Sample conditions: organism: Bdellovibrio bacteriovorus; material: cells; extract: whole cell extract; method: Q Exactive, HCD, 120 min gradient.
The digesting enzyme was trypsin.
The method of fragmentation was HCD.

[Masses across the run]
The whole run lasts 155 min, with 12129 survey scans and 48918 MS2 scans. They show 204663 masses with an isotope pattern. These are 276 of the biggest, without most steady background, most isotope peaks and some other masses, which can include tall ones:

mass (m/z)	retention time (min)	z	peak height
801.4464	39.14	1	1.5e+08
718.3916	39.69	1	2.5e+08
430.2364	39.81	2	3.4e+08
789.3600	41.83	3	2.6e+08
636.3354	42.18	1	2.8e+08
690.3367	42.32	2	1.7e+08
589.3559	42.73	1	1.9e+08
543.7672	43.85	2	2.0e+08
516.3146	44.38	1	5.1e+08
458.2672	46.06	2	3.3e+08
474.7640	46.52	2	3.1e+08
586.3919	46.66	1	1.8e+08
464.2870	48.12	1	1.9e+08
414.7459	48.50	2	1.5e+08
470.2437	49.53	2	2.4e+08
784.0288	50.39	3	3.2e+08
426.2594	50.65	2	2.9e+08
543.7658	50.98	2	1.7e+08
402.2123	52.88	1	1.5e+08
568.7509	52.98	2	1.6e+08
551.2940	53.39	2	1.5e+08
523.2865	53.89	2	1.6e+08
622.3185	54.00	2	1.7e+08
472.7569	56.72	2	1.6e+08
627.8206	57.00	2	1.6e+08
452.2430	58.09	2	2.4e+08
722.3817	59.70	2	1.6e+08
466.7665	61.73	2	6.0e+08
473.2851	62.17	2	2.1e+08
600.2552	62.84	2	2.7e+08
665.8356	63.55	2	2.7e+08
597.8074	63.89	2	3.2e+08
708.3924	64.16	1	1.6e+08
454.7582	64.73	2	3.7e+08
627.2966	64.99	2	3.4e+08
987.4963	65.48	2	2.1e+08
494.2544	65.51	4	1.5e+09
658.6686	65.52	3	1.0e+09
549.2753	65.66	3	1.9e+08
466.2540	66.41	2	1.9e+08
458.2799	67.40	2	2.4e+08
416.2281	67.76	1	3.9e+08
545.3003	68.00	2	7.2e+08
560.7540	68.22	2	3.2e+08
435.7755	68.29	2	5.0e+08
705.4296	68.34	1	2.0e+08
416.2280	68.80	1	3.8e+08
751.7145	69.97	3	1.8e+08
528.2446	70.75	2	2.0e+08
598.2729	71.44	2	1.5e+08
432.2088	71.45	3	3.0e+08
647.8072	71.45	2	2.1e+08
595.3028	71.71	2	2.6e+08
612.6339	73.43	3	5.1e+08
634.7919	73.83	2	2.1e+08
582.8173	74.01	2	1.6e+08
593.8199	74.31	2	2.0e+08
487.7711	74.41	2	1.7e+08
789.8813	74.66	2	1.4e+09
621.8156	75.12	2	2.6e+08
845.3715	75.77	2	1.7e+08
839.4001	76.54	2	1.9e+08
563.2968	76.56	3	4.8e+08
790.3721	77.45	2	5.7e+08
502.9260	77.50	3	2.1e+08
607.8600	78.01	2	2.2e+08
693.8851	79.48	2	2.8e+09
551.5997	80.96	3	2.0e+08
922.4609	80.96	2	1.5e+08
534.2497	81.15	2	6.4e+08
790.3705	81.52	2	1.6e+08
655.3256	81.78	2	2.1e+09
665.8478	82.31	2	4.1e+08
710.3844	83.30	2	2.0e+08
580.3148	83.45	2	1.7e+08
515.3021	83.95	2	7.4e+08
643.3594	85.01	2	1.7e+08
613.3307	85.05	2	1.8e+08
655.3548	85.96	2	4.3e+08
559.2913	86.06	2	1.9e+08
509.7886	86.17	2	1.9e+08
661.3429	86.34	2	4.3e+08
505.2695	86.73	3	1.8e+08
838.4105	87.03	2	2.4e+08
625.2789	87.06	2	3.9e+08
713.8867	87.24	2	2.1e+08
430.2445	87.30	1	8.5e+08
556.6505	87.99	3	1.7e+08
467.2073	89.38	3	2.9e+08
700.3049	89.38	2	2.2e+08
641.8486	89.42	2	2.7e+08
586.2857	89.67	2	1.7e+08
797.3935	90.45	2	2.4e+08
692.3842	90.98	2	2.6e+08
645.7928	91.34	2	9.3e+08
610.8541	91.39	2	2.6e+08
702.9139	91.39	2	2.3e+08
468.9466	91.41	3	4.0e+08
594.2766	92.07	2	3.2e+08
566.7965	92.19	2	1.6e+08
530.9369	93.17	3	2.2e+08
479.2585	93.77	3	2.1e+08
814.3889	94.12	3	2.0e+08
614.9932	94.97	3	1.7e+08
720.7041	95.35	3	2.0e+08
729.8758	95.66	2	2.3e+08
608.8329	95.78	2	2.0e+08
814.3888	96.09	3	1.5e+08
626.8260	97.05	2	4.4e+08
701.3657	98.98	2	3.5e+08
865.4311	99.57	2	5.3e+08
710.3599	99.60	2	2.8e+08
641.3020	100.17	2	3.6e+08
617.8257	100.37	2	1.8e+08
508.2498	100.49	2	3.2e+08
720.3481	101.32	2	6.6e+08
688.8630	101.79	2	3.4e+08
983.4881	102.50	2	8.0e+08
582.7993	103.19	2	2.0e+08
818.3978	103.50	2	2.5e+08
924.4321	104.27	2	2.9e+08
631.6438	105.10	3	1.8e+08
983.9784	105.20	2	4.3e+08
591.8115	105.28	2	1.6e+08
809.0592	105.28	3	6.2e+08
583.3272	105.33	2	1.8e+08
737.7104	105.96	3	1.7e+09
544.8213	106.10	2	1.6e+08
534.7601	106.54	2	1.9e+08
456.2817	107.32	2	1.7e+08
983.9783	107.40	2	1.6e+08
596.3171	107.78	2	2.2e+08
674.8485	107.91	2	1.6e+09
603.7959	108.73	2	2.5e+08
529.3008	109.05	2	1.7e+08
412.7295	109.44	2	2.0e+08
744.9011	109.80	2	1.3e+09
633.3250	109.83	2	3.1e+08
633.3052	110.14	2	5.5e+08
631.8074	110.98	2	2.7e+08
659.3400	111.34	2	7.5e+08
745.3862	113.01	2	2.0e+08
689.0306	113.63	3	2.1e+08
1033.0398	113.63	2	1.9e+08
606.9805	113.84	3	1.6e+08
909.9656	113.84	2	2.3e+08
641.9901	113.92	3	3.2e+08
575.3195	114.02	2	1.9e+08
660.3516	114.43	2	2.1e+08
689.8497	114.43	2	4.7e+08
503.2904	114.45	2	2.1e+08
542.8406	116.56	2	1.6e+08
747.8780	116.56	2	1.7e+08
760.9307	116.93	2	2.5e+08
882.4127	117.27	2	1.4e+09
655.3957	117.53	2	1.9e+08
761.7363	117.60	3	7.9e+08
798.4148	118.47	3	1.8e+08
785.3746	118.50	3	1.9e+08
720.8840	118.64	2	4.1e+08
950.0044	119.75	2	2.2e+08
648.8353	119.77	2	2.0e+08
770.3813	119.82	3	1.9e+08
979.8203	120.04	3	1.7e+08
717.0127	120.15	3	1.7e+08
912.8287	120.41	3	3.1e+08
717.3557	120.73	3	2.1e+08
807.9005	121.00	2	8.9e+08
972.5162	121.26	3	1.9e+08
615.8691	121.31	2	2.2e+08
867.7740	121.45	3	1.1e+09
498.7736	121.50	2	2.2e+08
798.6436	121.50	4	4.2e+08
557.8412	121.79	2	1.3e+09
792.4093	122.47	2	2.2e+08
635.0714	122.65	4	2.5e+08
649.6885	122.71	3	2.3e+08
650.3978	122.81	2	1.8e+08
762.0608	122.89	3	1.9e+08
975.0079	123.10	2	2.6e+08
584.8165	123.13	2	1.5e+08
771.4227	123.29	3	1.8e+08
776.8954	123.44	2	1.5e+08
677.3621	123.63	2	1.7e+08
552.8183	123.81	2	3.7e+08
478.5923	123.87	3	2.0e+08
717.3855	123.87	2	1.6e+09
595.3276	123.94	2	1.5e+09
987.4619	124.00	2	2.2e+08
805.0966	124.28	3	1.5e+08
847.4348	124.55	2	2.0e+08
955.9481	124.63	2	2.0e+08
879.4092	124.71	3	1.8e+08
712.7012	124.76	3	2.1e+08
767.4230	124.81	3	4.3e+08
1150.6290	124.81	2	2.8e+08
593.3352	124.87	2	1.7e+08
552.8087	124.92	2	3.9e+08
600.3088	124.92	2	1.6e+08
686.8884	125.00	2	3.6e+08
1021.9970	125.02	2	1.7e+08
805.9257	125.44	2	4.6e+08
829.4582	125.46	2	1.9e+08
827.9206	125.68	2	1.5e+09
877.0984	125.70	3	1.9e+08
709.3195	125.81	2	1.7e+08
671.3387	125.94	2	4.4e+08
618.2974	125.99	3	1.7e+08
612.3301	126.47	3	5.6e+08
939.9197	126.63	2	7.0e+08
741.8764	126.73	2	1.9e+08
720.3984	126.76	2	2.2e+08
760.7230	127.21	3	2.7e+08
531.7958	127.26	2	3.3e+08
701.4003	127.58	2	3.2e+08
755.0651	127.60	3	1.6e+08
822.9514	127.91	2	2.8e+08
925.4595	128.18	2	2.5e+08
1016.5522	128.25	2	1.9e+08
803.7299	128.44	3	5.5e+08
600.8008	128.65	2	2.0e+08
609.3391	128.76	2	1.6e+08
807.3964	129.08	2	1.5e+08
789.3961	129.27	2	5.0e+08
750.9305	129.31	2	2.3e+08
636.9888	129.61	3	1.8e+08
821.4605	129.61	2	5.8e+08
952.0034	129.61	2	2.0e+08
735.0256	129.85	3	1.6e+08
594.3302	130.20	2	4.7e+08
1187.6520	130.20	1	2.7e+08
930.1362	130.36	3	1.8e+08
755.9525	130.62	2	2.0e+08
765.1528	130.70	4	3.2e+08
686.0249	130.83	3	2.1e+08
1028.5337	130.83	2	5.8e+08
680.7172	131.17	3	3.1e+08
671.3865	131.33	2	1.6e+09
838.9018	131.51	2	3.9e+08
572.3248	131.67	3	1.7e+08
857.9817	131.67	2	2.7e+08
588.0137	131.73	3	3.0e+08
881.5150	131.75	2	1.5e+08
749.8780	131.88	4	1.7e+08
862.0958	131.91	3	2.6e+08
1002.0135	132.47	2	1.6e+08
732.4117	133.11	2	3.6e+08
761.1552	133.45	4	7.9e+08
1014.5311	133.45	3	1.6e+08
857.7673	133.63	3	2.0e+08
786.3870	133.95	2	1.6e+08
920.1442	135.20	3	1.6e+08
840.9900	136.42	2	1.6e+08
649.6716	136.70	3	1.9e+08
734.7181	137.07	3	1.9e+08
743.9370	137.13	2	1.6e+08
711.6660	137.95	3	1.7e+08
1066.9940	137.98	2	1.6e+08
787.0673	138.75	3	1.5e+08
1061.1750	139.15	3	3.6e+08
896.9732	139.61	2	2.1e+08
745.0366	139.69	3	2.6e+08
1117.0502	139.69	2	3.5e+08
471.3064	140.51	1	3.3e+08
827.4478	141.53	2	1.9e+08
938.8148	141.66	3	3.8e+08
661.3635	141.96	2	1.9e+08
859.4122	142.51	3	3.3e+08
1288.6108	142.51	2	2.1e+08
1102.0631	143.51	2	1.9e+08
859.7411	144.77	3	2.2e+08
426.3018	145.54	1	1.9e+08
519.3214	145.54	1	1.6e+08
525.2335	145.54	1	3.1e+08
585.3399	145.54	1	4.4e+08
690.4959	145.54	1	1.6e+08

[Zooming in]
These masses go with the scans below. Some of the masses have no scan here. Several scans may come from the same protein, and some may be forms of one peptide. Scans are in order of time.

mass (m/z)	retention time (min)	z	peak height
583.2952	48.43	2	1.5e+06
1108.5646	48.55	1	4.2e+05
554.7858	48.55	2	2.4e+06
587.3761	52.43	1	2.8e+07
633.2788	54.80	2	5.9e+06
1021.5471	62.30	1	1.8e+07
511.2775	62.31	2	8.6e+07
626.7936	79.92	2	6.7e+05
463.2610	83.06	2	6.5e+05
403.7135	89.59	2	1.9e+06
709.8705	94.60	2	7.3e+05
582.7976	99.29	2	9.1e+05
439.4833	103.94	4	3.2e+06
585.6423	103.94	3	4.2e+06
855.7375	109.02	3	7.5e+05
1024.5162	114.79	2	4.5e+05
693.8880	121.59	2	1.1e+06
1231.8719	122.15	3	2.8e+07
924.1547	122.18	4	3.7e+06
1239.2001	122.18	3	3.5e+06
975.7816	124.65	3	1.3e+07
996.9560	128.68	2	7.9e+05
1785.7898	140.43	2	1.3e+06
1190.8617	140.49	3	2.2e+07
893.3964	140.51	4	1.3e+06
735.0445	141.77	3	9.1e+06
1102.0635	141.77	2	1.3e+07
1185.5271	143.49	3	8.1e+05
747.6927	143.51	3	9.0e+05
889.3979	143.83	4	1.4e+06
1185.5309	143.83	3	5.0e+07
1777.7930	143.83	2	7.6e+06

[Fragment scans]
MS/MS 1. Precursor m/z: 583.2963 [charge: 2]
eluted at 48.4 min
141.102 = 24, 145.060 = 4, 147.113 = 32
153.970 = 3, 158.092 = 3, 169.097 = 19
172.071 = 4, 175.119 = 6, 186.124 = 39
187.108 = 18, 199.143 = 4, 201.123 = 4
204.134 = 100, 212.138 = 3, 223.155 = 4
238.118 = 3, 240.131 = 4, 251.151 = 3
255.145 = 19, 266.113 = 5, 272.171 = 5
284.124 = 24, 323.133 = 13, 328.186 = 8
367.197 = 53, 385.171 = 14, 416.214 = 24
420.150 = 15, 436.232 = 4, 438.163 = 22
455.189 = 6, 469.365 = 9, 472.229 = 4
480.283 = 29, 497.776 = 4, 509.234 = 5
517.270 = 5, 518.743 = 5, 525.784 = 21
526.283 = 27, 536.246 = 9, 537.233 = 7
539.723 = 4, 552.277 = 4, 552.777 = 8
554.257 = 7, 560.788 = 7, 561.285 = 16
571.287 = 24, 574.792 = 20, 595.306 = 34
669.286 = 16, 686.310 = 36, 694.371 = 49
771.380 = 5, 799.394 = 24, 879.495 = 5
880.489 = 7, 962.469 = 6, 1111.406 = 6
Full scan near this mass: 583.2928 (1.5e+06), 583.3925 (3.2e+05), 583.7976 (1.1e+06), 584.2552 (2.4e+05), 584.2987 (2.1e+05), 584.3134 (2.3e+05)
Top candidate: DGNK(cam)VDLYGK
Reliability: medium
Fragment ions: y1 (147.113), y2 (204.134), y3 (367.197), y4 (480.283), y5 (595.306), y6 (694.371), y7 (879.495), y9(2+) (525.784), b5 (571.287), b6 (686.310), b7 (799.394), b8 (962.469), y2-H2O (186.124), y2-NH3 (187.108), y9-NH3(2+) (517.270), b4-NH3 (455.189), b5-NH3 (554.257), b6-NH3 (669.286), a2 (145.060), precursor-NH3(2+) (574.792), int. GN (172.071), int. VDL (328.186), y9(2+) isotope (526.283)

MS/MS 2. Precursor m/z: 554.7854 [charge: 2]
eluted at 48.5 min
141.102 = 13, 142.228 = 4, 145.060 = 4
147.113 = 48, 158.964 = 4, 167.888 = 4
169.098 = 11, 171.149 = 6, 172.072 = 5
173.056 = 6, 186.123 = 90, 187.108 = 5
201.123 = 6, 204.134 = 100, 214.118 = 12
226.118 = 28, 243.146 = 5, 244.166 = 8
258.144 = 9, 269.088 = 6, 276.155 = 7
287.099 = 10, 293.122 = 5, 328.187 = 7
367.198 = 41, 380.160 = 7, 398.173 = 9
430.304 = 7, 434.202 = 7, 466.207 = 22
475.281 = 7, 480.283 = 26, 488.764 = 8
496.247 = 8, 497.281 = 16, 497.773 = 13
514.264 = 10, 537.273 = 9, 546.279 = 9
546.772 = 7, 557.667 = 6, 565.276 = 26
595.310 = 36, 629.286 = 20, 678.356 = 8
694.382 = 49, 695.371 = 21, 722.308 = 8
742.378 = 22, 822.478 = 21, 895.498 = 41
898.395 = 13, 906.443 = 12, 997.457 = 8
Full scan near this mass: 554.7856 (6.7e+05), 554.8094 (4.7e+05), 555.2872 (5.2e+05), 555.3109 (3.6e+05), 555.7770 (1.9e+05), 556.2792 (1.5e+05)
Top candidate: DGNKVDLYGK
Reliability: high
Fragment ions: y1 (147.113), y2 (204.134), y3 (367.198), y4 (480.283), y5 (595.310), y6 (694.382), y7 (822.478), y9(2+) (497.281), b2 (173.056), b3 (287.099), b5 (514.264), b6 (629.286), b7 (742.378), y2-H2O (186.123), y2-NH3 (187.108), y9-NH3(2+) (488.764), b3-H2O (269.088), b4-NH3 (398.173), b5-H2O (496.247), a2 (145.060), precursor-NH3(2+) (546.279), int. GN (172.072), int. NK (243.146), int. VDL (328.187)

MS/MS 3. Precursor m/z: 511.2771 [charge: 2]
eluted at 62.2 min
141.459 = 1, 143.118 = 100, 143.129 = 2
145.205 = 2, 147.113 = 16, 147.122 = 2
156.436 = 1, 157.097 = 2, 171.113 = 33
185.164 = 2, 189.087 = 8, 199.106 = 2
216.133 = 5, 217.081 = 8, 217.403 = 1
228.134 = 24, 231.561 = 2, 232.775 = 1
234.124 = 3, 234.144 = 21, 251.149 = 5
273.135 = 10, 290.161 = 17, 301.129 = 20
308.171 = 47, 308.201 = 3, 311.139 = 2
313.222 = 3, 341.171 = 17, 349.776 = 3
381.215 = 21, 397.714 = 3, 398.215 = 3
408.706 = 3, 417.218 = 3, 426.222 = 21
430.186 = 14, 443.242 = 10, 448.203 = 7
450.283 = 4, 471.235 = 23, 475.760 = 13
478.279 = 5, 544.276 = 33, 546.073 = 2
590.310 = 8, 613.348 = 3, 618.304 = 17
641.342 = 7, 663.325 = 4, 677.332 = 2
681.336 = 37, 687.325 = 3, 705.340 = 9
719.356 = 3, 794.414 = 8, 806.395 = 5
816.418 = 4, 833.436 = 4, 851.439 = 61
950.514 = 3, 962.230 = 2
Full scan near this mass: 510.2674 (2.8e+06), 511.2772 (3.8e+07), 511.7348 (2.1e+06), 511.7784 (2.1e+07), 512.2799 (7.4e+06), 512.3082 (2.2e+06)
Top candidate: AVGLHYFSK
Reliability: high
Fragment ions: y1 (147.113), y2 (234.144), y3 (381.215), y4 (544.276), y5 (681.336), y5(2+) (341.171), y6 (794.414), y6(2+) (397.714), y7 (851.439), y7(2+) (426.222), y8 (950.514), y8(2+) (475.760), b2 (171.113), b3 (228.134), b5 (478.279), b6 (641.342), y2-H2O (216.133), y5-H2O (663.325), y7-H2O (833.436), y7-H2O(2+) (417.218), a2 (143.118), a5 (450.283), a6 (613.348), int. VG (157.097), int. LH (251.149), int. HY-CO (273.135), int. HY (301.129), int. GLH (308.171), int. YF (311.139), int. GLHY (471.235), y6(2+) isotope (398.215)

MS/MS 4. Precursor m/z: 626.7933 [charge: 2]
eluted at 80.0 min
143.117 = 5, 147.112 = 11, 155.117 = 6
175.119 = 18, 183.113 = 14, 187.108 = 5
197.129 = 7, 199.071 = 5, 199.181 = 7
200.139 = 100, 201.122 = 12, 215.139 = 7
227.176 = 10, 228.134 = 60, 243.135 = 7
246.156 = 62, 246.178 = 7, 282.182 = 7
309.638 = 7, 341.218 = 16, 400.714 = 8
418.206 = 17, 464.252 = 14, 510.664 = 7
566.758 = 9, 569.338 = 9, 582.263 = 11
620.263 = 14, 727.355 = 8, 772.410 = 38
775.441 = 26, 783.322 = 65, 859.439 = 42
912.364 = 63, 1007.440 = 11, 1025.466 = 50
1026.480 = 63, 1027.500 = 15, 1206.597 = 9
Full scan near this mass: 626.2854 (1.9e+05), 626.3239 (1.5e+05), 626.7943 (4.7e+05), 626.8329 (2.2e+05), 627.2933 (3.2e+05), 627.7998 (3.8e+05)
Top candidate: NLLEYSDGDAR
Reliability: high
Fragment ions: y1 (175.119), y2 (246.156), y4 (418.206), y6 (620.263), y7 (783.322), y8 (912.364), y9 (1025.466), b2 (228.134), b3 (341.218), b9 (1007.440), a2 (200.139), int. LL-CO (199.181), int. LE-CO (215.139), int. LL (227.176), int. LE (243.135)

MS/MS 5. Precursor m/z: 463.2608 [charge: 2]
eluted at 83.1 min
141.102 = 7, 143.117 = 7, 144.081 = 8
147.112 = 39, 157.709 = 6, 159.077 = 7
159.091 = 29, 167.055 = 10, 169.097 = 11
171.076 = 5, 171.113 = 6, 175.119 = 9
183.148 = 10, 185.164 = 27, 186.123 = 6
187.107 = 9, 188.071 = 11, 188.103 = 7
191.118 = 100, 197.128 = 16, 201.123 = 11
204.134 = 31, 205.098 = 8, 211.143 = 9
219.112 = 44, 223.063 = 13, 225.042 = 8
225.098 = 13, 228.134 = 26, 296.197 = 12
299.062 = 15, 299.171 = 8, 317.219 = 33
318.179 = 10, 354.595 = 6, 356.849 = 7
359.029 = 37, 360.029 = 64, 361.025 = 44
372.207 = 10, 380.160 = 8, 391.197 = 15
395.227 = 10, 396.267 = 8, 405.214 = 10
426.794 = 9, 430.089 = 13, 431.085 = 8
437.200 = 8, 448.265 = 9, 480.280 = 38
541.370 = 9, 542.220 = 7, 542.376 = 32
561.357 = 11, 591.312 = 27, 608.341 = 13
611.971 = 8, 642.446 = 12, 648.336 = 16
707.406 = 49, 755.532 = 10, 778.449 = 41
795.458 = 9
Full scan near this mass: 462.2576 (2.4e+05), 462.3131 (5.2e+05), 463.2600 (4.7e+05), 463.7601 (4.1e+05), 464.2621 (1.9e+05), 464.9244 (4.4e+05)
Top candidate: FAVQYLGK
Reliability: high
Fragment ions: y1 (147.112), y2 (204.134), y3 (317.219), y4 (480.280), y5 (608.341), y6 (707.406), y7 (778.449), b2 (219.112), b3 (318.179), y2-H2O (186.123), y2-NH3 (187.107), y5-NH3 (591.312), a2 (191.118), int. AVQ (299.171), int. VQY (391.197), int. QYL (405.214)

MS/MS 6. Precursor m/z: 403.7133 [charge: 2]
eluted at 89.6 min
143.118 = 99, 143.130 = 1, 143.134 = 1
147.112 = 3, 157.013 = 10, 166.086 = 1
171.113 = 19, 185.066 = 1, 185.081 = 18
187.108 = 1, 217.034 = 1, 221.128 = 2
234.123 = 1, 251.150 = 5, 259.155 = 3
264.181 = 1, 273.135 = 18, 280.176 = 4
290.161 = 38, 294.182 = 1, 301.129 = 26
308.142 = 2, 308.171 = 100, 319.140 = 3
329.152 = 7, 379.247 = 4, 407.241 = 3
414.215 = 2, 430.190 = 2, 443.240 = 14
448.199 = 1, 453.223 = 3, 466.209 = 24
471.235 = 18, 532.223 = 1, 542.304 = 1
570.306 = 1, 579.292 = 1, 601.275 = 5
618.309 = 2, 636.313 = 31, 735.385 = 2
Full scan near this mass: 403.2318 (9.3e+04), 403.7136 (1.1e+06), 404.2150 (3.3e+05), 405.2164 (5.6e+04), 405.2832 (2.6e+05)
Against scan 3, the neutral mass is about 215.13 Da lighter. Recurring here: scan 3's b2. Shifted by that mass: scan 3's y3 to 166.086 (y1 here), y4 to 329.152 (y2 here), y5 to 466.209 (y3 here), y6 to 579.292 (y4 here), y7 to 636.313 (y5 here).
Top candidate: AVGLHYF
Reliability: high
Fragment ions: y1 (166.086), y2 (329.152), y3 (466.209), y4 (579.292), y5 (636.313), y6 (735.385), b2 (171.113), y3-H2O (448.199), a2 (143.118), int. GLH (308.171), int. VGLH (407.241), int. LHY (414.215), int. GLHY (471.235)

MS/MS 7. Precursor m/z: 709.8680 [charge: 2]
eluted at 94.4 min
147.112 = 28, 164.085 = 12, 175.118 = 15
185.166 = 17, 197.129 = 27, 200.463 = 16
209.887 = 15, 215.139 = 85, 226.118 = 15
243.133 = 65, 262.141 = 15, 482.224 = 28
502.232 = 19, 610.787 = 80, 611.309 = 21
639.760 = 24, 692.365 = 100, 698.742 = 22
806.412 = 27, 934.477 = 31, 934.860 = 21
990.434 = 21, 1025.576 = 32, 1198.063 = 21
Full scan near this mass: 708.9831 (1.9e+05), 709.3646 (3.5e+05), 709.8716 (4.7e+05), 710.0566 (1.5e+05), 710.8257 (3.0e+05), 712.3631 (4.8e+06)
Top candidate: ELLQQNPLGYDK selected as M+1
Reliability: low
Alternative assignments: ELLQQNPIGYDK selected as M+1 (low)
Fragment ions for the first candidate: y1 (147.112), y2 (262.141), y4 (482.224), y6 (692.365), y7 (806.412), y8 (934.477), b2 (243.133), a2 (215.139)

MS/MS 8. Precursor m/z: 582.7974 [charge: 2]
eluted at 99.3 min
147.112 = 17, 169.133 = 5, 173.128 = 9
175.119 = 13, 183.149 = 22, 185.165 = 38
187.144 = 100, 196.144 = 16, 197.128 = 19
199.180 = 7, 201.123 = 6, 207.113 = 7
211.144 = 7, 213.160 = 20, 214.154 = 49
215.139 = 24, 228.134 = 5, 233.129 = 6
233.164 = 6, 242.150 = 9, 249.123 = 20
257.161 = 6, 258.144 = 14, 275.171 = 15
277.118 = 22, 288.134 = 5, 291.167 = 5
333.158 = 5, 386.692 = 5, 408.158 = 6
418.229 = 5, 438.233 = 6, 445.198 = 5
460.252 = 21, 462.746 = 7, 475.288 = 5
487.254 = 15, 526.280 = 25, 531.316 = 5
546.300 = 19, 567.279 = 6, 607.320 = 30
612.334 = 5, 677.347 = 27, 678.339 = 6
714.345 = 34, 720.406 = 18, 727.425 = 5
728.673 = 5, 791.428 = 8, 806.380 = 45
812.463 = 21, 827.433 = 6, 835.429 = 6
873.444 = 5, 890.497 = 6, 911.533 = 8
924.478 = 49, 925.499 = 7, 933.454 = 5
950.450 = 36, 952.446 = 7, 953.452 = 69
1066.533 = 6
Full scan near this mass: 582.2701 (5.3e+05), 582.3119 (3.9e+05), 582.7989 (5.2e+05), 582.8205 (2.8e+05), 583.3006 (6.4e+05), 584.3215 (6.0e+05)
Top candidate: TLDDIFGQQK
Reliability: high
Fragment ions: y1 (147.112), y2 (275.171), y4 (460.252), y5 (607.320), y6 (720.406), y7 (835.429), y8 (950.450), b2 (215.139), b4 (445.198), y2-H2O (257.161), y2-NH3 (258.144), b2-H2O (197.128), a2 (187.144), int. FGQ (333.158)
Further peaks fit a co-eluting peptide: ASFEAGASLVTVHALSGK (3+), giving y3 (291.167), y5 (475.288), y8 (812.463), y9 (911.533)

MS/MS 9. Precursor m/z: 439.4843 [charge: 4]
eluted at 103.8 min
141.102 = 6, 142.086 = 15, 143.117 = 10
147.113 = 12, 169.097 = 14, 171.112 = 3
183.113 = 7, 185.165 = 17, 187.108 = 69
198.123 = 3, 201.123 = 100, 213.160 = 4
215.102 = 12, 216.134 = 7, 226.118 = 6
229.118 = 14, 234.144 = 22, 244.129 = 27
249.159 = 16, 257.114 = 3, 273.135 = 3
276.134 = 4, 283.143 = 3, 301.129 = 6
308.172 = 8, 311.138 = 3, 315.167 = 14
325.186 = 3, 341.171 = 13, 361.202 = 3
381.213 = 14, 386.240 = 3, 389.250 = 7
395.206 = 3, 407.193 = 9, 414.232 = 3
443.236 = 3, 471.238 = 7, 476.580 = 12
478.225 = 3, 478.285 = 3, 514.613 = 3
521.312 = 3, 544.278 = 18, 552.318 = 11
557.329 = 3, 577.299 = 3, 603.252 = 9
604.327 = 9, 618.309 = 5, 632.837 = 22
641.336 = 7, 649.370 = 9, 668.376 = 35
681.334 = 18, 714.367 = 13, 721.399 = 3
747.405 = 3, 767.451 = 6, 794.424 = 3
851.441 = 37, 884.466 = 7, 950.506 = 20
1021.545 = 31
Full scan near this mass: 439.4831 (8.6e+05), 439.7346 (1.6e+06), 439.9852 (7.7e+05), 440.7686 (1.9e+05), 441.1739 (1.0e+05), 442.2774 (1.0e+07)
Relative to scan 3, the neutral mass is about 733.37 Da heavier. Recurring here: scan 3's y2, y3, y4, y5, y5(2+), y6, y7 and y8.
Top candidate: VDLYGK(cm)AVGLHYFSK
Reliability: medium
Fragment ions: y1 (147.113), y2 (234.144), y3 (381.213), y4 (544.278), y5 (681.334), y5(2+) (341.171), y6 (794.424), y7 (851.441), y8 (950.506), y9 (1021.545), y10(2+) (604.327), y11(2+) (632.837), y12(2+) (714.367), y12(3+) (476.580), b2 (215.102), y2-H2O (216.134), a2 (187.108), int. AV-CO (143.117), int. AV (171.112), int. DL-CO (201.123), int. DL (229.118), int. GK(cm) (244.129), int. HY-CO (273.135), int. YF-CO (283.143), int. HY (301.129), int. GLH (308.172), int. YF (311.138), int. GK(cm)A (315.167), int. YGK(cm) (407.193), int. GK(cm)AV (414.232), int. GLHY (471.238)

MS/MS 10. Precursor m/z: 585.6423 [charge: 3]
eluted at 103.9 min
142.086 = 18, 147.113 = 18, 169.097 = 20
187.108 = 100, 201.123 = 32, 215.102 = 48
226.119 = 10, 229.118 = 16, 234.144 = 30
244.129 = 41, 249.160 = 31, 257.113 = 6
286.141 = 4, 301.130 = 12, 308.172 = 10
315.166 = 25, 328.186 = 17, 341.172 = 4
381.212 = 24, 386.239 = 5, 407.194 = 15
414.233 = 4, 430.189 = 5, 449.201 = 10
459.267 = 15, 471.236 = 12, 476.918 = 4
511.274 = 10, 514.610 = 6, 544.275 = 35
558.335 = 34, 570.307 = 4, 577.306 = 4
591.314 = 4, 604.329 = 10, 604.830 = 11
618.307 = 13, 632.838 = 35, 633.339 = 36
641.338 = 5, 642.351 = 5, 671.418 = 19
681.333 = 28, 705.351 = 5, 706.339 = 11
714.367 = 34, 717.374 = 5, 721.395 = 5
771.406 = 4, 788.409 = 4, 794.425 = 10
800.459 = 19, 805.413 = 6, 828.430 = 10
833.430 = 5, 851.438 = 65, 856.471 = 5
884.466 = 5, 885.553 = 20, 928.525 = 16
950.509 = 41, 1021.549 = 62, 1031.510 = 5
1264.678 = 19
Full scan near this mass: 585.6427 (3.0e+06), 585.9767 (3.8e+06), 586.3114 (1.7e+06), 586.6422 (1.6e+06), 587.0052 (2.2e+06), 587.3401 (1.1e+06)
Relative to scan 3, this peptide measures about 733.37 Da heavier. Shared peaks include scan 3's y2, y3, y4, y5, y5(2+), y6, y7 and y8.
Top candidate: VDLYGK(cm)AVGLHYFSK
Reliability: medium
Fragment ions: y1 (147.113), y2 (234.144), y3 (381.212), y4 (544.275), y5 (681.333), y5(2+) (341.172), y6 (794.425), y7 (851.438), y8 (950.509), y9 (1021.549), y9(2+) (511.274), y10(2+) (604.329), y11 (1264.678), y11(2+) (632.838), y12(2+) (714.367), y14(2+) (828.430), b2 (215.102), b3 (328.186), b7 (805.413), y7-H2O (833.430), y12-H2O(2+) (705.351), a2 (187.108), int. DL-CO (201.123), int. DL (229.118), int. GK(cm) (244.129), int. HY (301.130), int. GLH (308.172), int. GK(cm)A (315.166), int. YGK(cm) (407.194), int. GK(cm)AV (414.233), int. DLYG (449.201), int. GLHY (471.236), y10(2+) isotope (604.830), y11(2+) isotope (633.339)

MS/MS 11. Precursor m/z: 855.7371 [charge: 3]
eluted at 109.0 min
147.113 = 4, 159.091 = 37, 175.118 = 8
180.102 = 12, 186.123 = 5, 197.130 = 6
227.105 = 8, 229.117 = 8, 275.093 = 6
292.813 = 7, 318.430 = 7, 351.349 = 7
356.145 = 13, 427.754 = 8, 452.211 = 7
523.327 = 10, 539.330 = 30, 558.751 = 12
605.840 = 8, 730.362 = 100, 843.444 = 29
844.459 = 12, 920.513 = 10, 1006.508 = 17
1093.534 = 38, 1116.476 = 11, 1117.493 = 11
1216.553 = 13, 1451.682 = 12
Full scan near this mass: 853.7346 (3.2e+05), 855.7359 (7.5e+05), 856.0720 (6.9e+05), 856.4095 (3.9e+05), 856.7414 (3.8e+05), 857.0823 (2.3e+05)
Top candidate: YPHNYPTGWVEQSYLPEEVEK
Reliability: fairly high
Fragment ions: y1 (147.113), y6 (730.362), y7 (843.444), y8 (1006.508), y9 (1093.534), b9 (1116.476), b9(2+) (558.751), int. PE (227.105), int. VE (229.117), int. PEE (356.145), W immonium (159.091)

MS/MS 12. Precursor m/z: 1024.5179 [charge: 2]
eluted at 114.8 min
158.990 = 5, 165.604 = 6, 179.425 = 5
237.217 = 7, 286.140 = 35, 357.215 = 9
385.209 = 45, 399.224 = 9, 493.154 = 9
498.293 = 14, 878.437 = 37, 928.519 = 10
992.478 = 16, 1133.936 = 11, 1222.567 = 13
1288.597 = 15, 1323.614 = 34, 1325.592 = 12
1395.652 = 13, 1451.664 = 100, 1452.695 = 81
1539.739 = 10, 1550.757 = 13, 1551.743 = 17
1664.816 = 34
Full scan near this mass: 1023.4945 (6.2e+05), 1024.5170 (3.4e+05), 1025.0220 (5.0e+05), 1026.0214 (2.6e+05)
Top candidate: GDLVLVGATTENPSYELNR
Reliability: fairly high
Fragment ions: y7 (878.437), y8 (992.478), y10 (1222.567), y11 (1323.614), y13 (1451.664), y14 (1550.757), b3 (286.140), b4 (385.209), b5 (498.293), a4 (357.215)

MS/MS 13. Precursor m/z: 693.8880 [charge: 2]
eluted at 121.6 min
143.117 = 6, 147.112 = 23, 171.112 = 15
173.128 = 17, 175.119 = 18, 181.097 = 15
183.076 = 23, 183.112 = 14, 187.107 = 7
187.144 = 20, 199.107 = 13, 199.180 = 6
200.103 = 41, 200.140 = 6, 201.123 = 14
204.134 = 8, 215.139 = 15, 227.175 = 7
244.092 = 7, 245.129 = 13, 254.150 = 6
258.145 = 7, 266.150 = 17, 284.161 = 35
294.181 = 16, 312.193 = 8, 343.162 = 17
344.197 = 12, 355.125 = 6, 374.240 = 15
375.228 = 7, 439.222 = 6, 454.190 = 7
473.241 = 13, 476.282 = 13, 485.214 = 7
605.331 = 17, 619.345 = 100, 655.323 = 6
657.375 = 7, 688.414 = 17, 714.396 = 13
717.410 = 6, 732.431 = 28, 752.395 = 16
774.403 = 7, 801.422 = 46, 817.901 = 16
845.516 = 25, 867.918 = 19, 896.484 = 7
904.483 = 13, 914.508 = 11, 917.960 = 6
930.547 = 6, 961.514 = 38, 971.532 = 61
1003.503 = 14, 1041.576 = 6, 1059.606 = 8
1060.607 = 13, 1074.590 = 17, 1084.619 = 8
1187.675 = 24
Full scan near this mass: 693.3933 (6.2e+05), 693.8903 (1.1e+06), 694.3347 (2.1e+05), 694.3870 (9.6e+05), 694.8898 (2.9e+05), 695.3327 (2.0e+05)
Top candidate: AQQDVLLPFVEK
Reliability: fairly high
Fragment ions: y1 (147.112), y3 (375.228), y5 (619.345), y6 (732.431), y7 (845.516), y9 (1059.606), y10 (1187.675), b2 (200.103), y2-H2O (258.145), b2-NH3 (183.076), int. QDV (343.162), int. PFV (344.197), int. PFVE (473.241)
Further peaks fit a co-eluting peptide: LSTIGISGPWGIGK (2+), giving b2 (201.123), y2 (204.134), y4 (374.240), y6 (657.375), y7 (714.396), y8 (801.422), y9 (914.508), y10 (971.532), y11 (1084.619)

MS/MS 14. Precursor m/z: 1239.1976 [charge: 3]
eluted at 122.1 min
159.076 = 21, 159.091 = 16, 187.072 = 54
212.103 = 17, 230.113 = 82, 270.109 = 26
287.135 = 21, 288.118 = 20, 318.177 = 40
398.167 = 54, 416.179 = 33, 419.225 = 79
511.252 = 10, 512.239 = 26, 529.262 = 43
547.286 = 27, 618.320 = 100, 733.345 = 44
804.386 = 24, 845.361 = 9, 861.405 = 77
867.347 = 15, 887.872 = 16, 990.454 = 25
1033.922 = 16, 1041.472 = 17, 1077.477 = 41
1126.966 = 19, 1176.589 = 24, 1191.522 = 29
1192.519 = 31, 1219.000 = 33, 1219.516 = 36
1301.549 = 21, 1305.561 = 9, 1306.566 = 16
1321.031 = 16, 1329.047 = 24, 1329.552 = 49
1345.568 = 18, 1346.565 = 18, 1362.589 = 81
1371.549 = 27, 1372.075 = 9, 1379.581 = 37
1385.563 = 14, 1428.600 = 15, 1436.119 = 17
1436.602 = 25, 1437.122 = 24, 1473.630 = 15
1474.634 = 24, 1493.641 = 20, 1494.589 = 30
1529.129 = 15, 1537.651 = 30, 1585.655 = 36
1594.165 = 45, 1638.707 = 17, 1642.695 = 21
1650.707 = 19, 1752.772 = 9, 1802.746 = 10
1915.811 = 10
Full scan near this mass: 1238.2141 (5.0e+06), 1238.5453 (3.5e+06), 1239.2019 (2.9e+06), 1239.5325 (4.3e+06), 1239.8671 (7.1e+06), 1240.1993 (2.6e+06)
Top candidate: GETQINSDLTGYGQWEYNFQGNNSEGADAQTGNK with a sodium ion in place of a proton (+21.982 Da) (unlocalised)
Reliability: fairly high
Fragment ions: y3 (318.177), y4 (419.225), y5 (547.286), y6 (618.320), y7 (733.345), y8 (804.386), y9 (861.405), y10 (990.454), y11 (1077.477), y12 (1191.522), y13 (1305.561), y14 (1362.589), y22(2+) (1219.000), y24(2+) (1329.047), y25(2+) (1379.581), y26(2+) (1436.119), y27(2+) (1493.641), y29(2+) (1594.165), b2 (187.072), b3 (288.118), b4 (416.179), b5 (529.262), b8 (845.361), y14-NH3 (1345.568), y15-NH3 (1473.630), y29-NH3(2+) (1585.655), b3-H2O (270.109), b4-H2O (398.167), b5-H2O (511.252), b5-NH3 (512.239), b10-H2O (1041.472), a2 (159.076), int. TQ-H2O (212.103), int. TQ (230.113), int. QTG (287.135), W immonium (159.091), y12 isotope (1192.519), y24(2+) isotope (1329.552), y14-NH3 isotope (1346.565), y15-NH3 isotope (1474.634)

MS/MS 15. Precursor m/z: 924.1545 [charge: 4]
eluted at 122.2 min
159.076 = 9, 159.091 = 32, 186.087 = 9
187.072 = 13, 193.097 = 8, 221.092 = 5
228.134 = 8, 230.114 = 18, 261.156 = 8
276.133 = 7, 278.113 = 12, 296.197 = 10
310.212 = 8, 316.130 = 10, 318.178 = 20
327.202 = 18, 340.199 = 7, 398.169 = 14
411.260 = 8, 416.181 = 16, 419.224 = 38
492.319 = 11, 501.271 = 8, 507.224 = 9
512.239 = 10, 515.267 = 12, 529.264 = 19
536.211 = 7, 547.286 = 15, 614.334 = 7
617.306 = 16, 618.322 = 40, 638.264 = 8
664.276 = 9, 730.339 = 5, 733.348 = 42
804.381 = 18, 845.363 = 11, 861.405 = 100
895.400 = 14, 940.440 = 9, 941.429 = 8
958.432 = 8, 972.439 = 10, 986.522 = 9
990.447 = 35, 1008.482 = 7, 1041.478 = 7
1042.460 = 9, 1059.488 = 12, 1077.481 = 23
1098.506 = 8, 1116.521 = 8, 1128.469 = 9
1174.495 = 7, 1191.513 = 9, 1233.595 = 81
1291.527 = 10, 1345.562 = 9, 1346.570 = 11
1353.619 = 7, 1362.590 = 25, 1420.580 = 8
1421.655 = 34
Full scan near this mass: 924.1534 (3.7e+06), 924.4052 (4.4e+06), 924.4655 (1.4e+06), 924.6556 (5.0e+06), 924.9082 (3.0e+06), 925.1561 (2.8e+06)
Relative to scan 14, this peptide measures about 21.98 Da lighter. The peaks in common include that scan's y6, y7, y8, y9, y10, y11, y12 and y14.
Top candidate: GETQINSDLTGYGQWEYNFQGNNSEGADAQTGNK
Reliability: high
Fragment ions: y2 (261.156), y3 (318.178), y4 (419.224), y5 (547.286), y6 (618.322), y7 (733.348), y8 (804.381), y9 (861.405), y10 (990.447), y11 (1077.481), y12 (1191.513), y14 (1362.590), b2 (187.072), b4 (416.181), b5 (529.264), b7 (730.339), b8 (845.363), b10 (1059.488), b11 (1116.521), y10-H2O (972.439), y12-NH3 (1174.495), y14-NH3 (1345.562), b4-H2O (398.169), b5-NH3 (512.239), b9-H2O (940.440), b9-NH3 (941.429), b10-H2O (1041.478), b10-NH3 (1042.460), b11-H2O (1098.506), a2 (159.076), a5 (501.271), int. GQ (186.087), int. GY-CO (193.097), int. GY (221.092), int. IN (228.134), int. TQ (230.114), int. FQ (276.133), int. YN (278.113), int. WE (316.130), W immonium (159.091), y14-NH3 isotope (1346.570)

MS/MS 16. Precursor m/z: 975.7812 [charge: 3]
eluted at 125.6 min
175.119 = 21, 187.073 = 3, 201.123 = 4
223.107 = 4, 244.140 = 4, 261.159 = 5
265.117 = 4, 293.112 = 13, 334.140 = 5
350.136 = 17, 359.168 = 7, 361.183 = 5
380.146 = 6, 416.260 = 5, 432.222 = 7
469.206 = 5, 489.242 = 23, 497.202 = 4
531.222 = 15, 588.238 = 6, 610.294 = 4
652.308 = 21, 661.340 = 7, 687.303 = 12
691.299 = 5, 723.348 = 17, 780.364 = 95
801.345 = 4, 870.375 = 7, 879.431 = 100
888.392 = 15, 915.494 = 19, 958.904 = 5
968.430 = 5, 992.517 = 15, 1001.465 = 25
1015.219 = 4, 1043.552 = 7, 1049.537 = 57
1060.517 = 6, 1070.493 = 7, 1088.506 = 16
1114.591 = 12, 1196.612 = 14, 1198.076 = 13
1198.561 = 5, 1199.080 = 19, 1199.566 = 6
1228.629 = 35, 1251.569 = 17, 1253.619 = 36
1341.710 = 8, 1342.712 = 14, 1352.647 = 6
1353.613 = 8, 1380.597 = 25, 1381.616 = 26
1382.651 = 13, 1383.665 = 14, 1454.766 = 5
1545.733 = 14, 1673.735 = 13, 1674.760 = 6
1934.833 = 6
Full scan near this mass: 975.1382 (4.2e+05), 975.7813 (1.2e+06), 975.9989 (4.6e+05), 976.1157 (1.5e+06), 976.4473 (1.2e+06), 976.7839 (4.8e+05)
Top candidate: RSN(deam)GDGVGGSISYEYEGFGIVGAYGAADR
Reliability: high
Fragment ions: y1 (175.119), y3 (361.183), y4 (432.222), y5 (489.242), y6 (652.308), y7 (723.348), y8 (780.364), y9 (879.431), y10 (992.517), y11 (1049.537), y12 (1196.612), y13 (1253.619), y14 (1382.651), y15 (1545.733), y16 (1674.760), y24(2+) (1198.076), b2 (244.140), b3 (359.168), b5 (531.222), b6 (588.238), b7 (687.303), b9 (801.345), b10 (888.392), b11 (1001.465), b12 (1088.506), b13 (1251.569), b14 (1380.597), b10-H2O (870.375), b12-H2O (1070.493), b19-NH3(2+) (958.904), int. EG (187.073), int. SI (201.123), int. YE-CO (265.117), int. YE (293.112), int. EGF (334.140), int. YEG (350.136), int. SYE (380.146), int. YEGF (497.202), y14 isotope (1383.665)

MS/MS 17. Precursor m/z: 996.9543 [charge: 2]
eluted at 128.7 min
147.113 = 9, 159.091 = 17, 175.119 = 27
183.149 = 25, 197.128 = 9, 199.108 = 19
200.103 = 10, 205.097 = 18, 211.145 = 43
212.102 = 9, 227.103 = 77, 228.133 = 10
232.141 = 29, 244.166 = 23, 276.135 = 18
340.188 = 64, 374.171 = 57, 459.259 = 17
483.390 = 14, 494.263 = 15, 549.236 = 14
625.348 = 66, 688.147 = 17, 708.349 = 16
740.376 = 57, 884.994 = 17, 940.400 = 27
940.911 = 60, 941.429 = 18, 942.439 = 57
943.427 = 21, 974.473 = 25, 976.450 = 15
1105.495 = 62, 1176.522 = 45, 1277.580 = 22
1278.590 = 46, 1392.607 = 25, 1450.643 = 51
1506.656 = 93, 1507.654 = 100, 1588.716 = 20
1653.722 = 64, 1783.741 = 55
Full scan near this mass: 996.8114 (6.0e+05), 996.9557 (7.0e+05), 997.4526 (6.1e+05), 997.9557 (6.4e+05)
Top candidate: LPEFGGDTAYSDDFFVGR
Reliability: high
Fragment ions: y1 (175.119), y2 (232.141), y5 (625.348), y6 (740.376), y8 (942.439), y9 (1105.495), y10 (1176.522), y11 (1277.580), y12 (1392.607), y14 (1506.656), y15 (1653.722), b2 (211.145), b3 (340.188), a2 (183.149), int. PE-CO (199.108), int. FG (205.097), int. PE (227.103), int. PEF (374.171), y14 isotope (1507.654)

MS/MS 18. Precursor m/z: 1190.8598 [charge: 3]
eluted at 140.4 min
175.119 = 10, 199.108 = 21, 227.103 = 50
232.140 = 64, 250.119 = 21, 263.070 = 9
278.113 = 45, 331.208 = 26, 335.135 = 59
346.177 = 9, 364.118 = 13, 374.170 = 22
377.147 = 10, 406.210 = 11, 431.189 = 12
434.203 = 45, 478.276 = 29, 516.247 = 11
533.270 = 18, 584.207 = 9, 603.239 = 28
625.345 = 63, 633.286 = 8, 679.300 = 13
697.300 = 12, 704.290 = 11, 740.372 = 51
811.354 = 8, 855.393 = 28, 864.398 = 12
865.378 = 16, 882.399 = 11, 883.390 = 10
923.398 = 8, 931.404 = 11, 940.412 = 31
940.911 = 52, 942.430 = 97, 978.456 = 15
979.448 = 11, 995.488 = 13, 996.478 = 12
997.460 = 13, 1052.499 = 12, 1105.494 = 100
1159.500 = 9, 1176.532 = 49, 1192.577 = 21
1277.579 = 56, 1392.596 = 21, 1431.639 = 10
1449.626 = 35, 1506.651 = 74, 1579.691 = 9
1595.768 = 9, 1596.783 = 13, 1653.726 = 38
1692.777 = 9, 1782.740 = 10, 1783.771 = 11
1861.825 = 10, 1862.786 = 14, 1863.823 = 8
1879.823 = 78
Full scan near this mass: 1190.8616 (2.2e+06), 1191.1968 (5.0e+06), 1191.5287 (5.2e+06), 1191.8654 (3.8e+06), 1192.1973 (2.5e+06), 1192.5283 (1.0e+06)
Relative to scan 17, the neutral mass is about 1577.66 Da heavier. The peaks in common include that scan's y6, y8, y9, y10, y11, y12, y14 and y15.
Top candidate: NYGVVYDALGYTDM(ox)LPEFGGDTAYSDDFFVGR
Reliability: high
Fragment ions: y1 (175.119), y2 (232.140), y3 (331.208), y4 (478.276), y5 (625.345), y6 (740.372), y7 (855.393), y8 (942.430), y9 (1105.494), y10 (1176.532), y11 (1277.579), y12 (1392.596), y13 (1449.626), y14 (1506.651), y15 (1653.726), y17 (1879.823), y17(2+) (940.412), b2 (278.113), b3 (335.135), b4 (434.203), b5 (533.270), b7 (811.354), b8 (882.399), b9 (995.488), b10 (1052.499), b13 (1431.639), y10-NH3 (1159.500), y17-NH3 (1862.786), y17-H2O(2+) (931.404), b5-NH3 (516.247), b8-NH3 (865.378), b9-NH3 (978.456), a2 (250.119), a4 (406.210), int. PE-CO (199.108), int. PE (227.103), int. DM(ox) (263.070), int. TDM(ox) (364.118), int. PEF (374.170), int. FGGD (377.147), int. PEFG (431.189), int. PEFGGD (603.239), y17(2+) isotope (940.911)

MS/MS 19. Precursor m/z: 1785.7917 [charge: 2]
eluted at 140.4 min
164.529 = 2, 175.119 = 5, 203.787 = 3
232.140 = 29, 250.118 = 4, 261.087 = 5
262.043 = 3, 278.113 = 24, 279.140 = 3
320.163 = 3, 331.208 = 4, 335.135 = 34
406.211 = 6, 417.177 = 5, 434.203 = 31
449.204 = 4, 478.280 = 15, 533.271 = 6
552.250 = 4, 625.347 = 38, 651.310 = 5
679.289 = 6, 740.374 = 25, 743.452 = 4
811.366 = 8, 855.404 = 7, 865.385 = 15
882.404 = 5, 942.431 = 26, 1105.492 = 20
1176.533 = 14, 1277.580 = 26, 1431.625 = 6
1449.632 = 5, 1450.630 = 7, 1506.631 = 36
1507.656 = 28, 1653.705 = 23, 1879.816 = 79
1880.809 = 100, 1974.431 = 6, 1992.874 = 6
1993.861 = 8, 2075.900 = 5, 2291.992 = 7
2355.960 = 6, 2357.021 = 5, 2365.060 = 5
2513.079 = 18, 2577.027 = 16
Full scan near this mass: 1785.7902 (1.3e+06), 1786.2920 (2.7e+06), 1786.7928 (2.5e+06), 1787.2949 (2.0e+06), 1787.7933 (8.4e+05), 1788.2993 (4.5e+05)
Same neutral mass as scan 18, in a different charge state and at about the same time. Shared peaks include scan 18's y8, y9, y10, y11, y13, y14, y15 and y17.
Top candidate: NYGVVYDALGYTDM(ox)LPEFGGDTAYSDDFFVGR
Reliability: high
Fragment ions: y1 (175.119), y2 (232.140), y3 (331.208), y4 (478.280), y5 (625.347), y6 (740.374), y7 (855.404), y8 (942.431), y9 (1105.492), y10 (1176.533), y11 (1277.580), y13 (1449.632), y14 (1506.631), y15 (1653.705), y17 (1879.816), y18 (1992.874), b2 (278.113), b3 (335.135), b4 (434.203), b5 (533.271), b7 (811.366), b8 (882.404), b13 (1431.625), b2-NH3 (261.087), b4-NH3 (417.177), b8-NH3 (865.385), a2 (250.118), a4 (406.211), int. YGV (320.163), int. VYDA (449.204), y13 isotope (1450.630), y17 isotope (1880.809), y18 isotope (1993.861)

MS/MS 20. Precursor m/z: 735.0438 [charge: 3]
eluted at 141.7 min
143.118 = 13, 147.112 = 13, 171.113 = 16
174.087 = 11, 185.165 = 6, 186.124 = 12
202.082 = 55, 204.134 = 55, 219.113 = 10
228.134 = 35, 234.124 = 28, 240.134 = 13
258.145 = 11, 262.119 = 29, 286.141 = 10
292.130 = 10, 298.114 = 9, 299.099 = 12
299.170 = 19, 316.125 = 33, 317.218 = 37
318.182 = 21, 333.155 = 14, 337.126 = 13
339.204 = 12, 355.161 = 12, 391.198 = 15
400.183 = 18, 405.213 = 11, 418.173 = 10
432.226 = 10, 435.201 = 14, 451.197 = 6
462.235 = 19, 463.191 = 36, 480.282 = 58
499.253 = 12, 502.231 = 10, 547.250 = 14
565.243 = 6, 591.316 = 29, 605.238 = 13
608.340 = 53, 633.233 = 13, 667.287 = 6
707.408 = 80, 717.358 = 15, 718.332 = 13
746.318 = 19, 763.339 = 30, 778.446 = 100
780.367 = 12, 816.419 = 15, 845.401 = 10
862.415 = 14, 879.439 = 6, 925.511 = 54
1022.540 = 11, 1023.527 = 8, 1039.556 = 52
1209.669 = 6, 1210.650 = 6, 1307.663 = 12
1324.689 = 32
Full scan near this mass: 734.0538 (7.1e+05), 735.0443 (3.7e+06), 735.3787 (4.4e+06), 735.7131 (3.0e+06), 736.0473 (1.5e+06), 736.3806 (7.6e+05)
Compared with scan 5, the neutral mass is about 1277.60 Da heavier. Shared peaks include that scan's y1, y2, y3, y4, y5, y6 and y7.
Top candidate: NSNFFGLVDGLNFAVQYLGK
Reliability: high
Fragment ions: y1 (147.112), y2 (204.134), y3 (317.218), y4 (480.282), y5 (608.340), y6 (707.408), y7 (778.446), y8 (925.511), y9 (1039.556), y11 (1209.669), y12 (1324.689), b2 (202.082), b3 (316.125), b4 (463.191), b6 (667.287), b7 (780.367), b8 (879.439), y2-H2O (186.124), y5-NH3 (591.316), y12-NH3 (1307.663), b3-H2O (298.114), b3-NH3 (299.099), b7-NH3 (763.339), b8-NH3 (862.415), a2 (174.087), a4 (435.201), int. GL-CO (143.118), int. GL (171.113), int. FA (219.113), int. LN (228.134), int. NF-CO (234.124), int. NF (262.119), int. DGL (286.141), int. QY (292.130), int. AVQ (299.170), int. FGL (318.182), int. NFA (333.155), int. VQY (391.198), int. DGLN (400.183), int. QYL (405.213), int. GLNF (432.226), int. AVQY (462.235)

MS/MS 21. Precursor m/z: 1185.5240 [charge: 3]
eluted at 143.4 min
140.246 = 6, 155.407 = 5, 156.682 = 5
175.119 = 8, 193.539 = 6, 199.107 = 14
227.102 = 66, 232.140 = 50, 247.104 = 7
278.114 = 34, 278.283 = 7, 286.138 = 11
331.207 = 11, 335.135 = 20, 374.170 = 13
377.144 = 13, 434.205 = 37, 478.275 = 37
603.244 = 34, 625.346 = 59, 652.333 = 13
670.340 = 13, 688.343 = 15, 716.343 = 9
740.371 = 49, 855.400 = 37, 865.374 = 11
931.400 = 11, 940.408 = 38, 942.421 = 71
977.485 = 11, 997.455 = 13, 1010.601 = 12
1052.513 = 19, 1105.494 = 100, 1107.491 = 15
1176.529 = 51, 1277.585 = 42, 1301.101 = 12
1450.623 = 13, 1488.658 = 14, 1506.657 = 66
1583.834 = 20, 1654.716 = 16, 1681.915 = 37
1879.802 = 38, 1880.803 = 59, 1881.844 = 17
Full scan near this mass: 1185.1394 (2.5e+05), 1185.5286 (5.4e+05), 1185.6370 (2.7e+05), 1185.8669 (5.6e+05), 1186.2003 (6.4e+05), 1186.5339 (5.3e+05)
Relative to scan 18, this peptide measures about 16.01 Da lighter. Shared peaks include that scan's y7, y8, y9, y10, y11, y14, y17 and y17(2+).
Top candidate: NYGVVYDALGYTDMLPEFGGDTAYSDDFFVGR
Reliability: high
Fragment ions: y1 (175.119), y2 (232.140), y3 (331.207), y4 (478.275), y5 (625.346), y6 (740.371), y7 (855.400), y8 (942.421), y9 (1105.494), y10 (1176.529), y11 (1277.585), y14 (1506.657), y17 (1879.802), y17(2+) (940.408), b2 (278.114), b3 (335.135), b4 (434.205), b10 (1052.513), y14-H2O (1488.658), y17-H2O(2+) (931.400), b8-NH3 (865.374), b9-H2O (977.485), int. PE-CO (199.107), int. PE (227.102), int. PEF (374.170), int. FGGD (377.144), int. PEFGGD (603.244), y17 isotope (1880.803)

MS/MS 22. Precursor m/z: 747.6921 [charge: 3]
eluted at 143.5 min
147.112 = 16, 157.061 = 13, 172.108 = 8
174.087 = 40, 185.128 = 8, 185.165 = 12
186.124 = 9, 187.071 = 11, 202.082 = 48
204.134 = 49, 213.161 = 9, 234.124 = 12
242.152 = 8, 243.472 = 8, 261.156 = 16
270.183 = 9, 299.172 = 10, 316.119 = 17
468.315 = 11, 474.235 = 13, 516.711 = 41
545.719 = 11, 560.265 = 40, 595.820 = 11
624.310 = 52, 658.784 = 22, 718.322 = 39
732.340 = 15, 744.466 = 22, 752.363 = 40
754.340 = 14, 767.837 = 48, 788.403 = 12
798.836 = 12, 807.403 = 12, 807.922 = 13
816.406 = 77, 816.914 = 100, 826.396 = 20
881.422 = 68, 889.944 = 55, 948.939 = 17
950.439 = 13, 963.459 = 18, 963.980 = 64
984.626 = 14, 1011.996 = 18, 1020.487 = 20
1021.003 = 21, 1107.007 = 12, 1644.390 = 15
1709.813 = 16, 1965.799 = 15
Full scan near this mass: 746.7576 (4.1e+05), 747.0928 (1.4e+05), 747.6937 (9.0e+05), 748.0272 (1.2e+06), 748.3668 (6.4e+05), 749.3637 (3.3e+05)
Top candidate: NSNFFGLVDGLNFAVQYLGK plus a calcium ion in place of two protons (+37.947 Da), site not determined
Reliability: low
Fragment ions: y1 (147.112), y2 (204.134), y15(2+) (816.406), y16(2+) (889.944), y17(2+) (963.459), y18(2+) (1020.487), b2 (202.082), b3 (316.119), y2-H2O (186.124), y15-H2O(2+) (807.403), y16-NH3(2+) (881.422), y18-NH3(2+) (1011.996), a2 (174.087), int. GLV (270.183), int. AVQ (299.172), y15(2+) isotope (816.914)

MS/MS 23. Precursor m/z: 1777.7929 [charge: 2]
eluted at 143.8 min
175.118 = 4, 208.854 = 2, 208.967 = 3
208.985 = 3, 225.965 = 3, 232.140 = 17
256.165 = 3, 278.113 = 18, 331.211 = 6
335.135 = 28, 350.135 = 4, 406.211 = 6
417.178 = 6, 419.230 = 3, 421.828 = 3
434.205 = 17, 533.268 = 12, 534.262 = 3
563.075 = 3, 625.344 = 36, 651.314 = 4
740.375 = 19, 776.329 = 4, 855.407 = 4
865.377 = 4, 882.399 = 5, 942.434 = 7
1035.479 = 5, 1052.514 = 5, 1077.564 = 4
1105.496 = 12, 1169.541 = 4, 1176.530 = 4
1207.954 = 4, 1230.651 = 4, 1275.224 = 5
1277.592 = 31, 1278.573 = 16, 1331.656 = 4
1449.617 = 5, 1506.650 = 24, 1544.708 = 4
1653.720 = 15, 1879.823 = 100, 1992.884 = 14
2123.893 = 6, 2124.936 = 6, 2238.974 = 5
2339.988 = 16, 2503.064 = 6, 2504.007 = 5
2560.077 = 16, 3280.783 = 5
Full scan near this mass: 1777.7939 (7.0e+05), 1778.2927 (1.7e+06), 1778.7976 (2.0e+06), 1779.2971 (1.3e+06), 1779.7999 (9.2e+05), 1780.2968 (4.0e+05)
Same neutral mass as scan 21, at another charge and at about the same time. Recurring here: scan 21's y6, y7, y8, y9, y10, y11, y14 and y17.
Top candidate: NYGVVYDALGYTDMLPEFGGDTAYSDDFFVGR
Reliability: high
Fragment ions: y1 (175.118), y2 (232.140), y3 (331.211), y5 (625.344), y6 (740.375), y7 (855.407), y8 (942.434), y9 (1105.496), y10 (1176.530), y11 (1277.592), y13 (1449.617), y14 (1506.650), y15 (1653.720), y17 (1879.823), y18 (1992.884), y20 (2238.974), y21 (2339.988), y22 (2503.064), y23 (2560.077), b2 (278.113), b3 (335.135), b4 (434.205), b5 (533.268), b8 (882.399), b10 (1052.514), b4-NH3 (417.178), b8-NH3 (865.377), b10-NH3 (1035.479), a4 (406.211), int. GVV (256.165), int. YDA (350.135), int. YGVV (419.230)

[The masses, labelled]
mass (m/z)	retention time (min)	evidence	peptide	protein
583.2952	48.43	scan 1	DGNK(cam)VDLYGK (uncertain)	ompF, if the peptide is right
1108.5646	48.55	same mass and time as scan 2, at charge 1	DGNKVDLYGK	ompF
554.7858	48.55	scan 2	DGNKVDLYGK	ompF
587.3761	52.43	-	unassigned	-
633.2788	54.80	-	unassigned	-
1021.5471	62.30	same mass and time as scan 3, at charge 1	AVGLHYFSK	ompF
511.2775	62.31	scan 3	AVGLHYFSK	ompF
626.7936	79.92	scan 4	NLLEYSDGDAR	Replication-associated recombination protein A (Q6MPI4)
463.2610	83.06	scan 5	FAVQYLGK	ompF
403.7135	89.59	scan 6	AVGLHYF	ompF
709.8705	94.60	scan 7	ELLQQNPLGYDK selected as M+1 (I or L uncertain)	Replication-associated recombination protein A (Q6MPI4)
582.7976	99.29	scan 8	TLDDIFGQQK	Replication-associated recombination protein A (Q6MPI4)
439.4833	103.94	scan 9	VDLYGK(cm)AVGLHYFSK (uncertain)	ompF, if the peptide is right
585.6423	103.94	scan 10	VDLYGK(cm)AVGLHYFSK (uncertain)	ompF, if the peptide is right
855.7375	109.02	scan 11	YPHNYPTGWVEQSYLPEEVEK	Replication-associated recombination protein A (Q6MPI4)
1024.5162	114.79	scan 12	GDLVLVGATTENPSYELNR	Replication-associated recombination protein A (Q6MPI4)
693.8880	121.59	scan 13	AQQDVLLPFVEK	Replication-associated recombination protein A (Q6MPI4)
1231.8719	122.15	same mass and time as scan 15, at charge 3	GETQINSDLTGYGQWEYNFQGNNSEGADAQTGNK	ompF
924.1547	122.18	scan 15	GETQINSDLTGYGQWEYNFQGNNSEGADAQTGNK	ompF
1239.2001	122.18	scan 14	GETQINSDLTGYGQWEYNFQGNNSEGADAQTGNK with a sodium ion in place of a proton (+21.982 Da) (unlocalised)	ompF
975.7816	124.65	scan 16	RSN(deam)GDGVGGSISYEYEGFGIVGAYGAADR	ompF
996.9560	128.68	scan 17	LPEFGGDTAYSDDFFVGR	ompF
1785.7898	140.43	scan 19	NYGVVYDALGYTDM(ox)LPEFGGDTAYSDDFFVGR	ompF
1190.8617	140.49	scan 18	NYGVVYDALGYTDM(ox)LPEFGGDTAYSDDFFVGR	ompF
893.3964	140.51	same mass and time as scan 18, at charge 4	NYGVVYDALGYTDM(ox)LPEFGGDTAYSDDFFVGR	ompF
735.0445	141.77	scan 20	NSNFFGLVDGLNFAVQYLGK	ompF
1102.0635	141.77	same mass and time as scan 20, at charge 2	NSNFFGLVDGLNFAVQYLGK	ompF
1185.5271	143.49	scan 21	NYGVVYDALGYTDMLPEFGGDTAYSDDFFVGR	ompF
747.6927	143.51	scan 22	NSNFFGLVDGLNFAVQYLGK + a calcium ion in place of two protons (+37.947 Da) (site open) (only a guess)	ompF, if the peptide is right
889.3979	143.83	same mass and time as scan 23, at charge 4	NYGVVYDALGYTDMLPEFGGDTAYSDDFFVGR	ompF
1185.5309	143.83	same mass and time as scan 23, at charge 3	NYGVVYDALGYTDMLPEFGGDTAYSDDFFVGR	ompF
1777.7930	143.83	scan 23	NYGVVYDALGYTDMLPEFGGDTAYSDDFFVGR	ompF

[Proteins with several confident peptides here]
- Scans 2, 3, 5, 6, 14, 15, 16, 17, 18, 19, 20, 21 and 23: 9 peptides of Outer membrane porin F (ompF, P02931, Escherichia coli). These scans cover residues 29-47, 69-102, 123-154, 163-182 and 190-218 of its 362 residues. Scans 1, 9, 10 and 22 may belong here too.
- Scans 4, 7, 8, 11, 12 and 13: 6 peptides of Replication-associated recombination protein A (Bd0869, Q6MPI4). These scans cover residues 36-45, 134-164, 209-219, 248-259 and 400-420 of its 449 residues.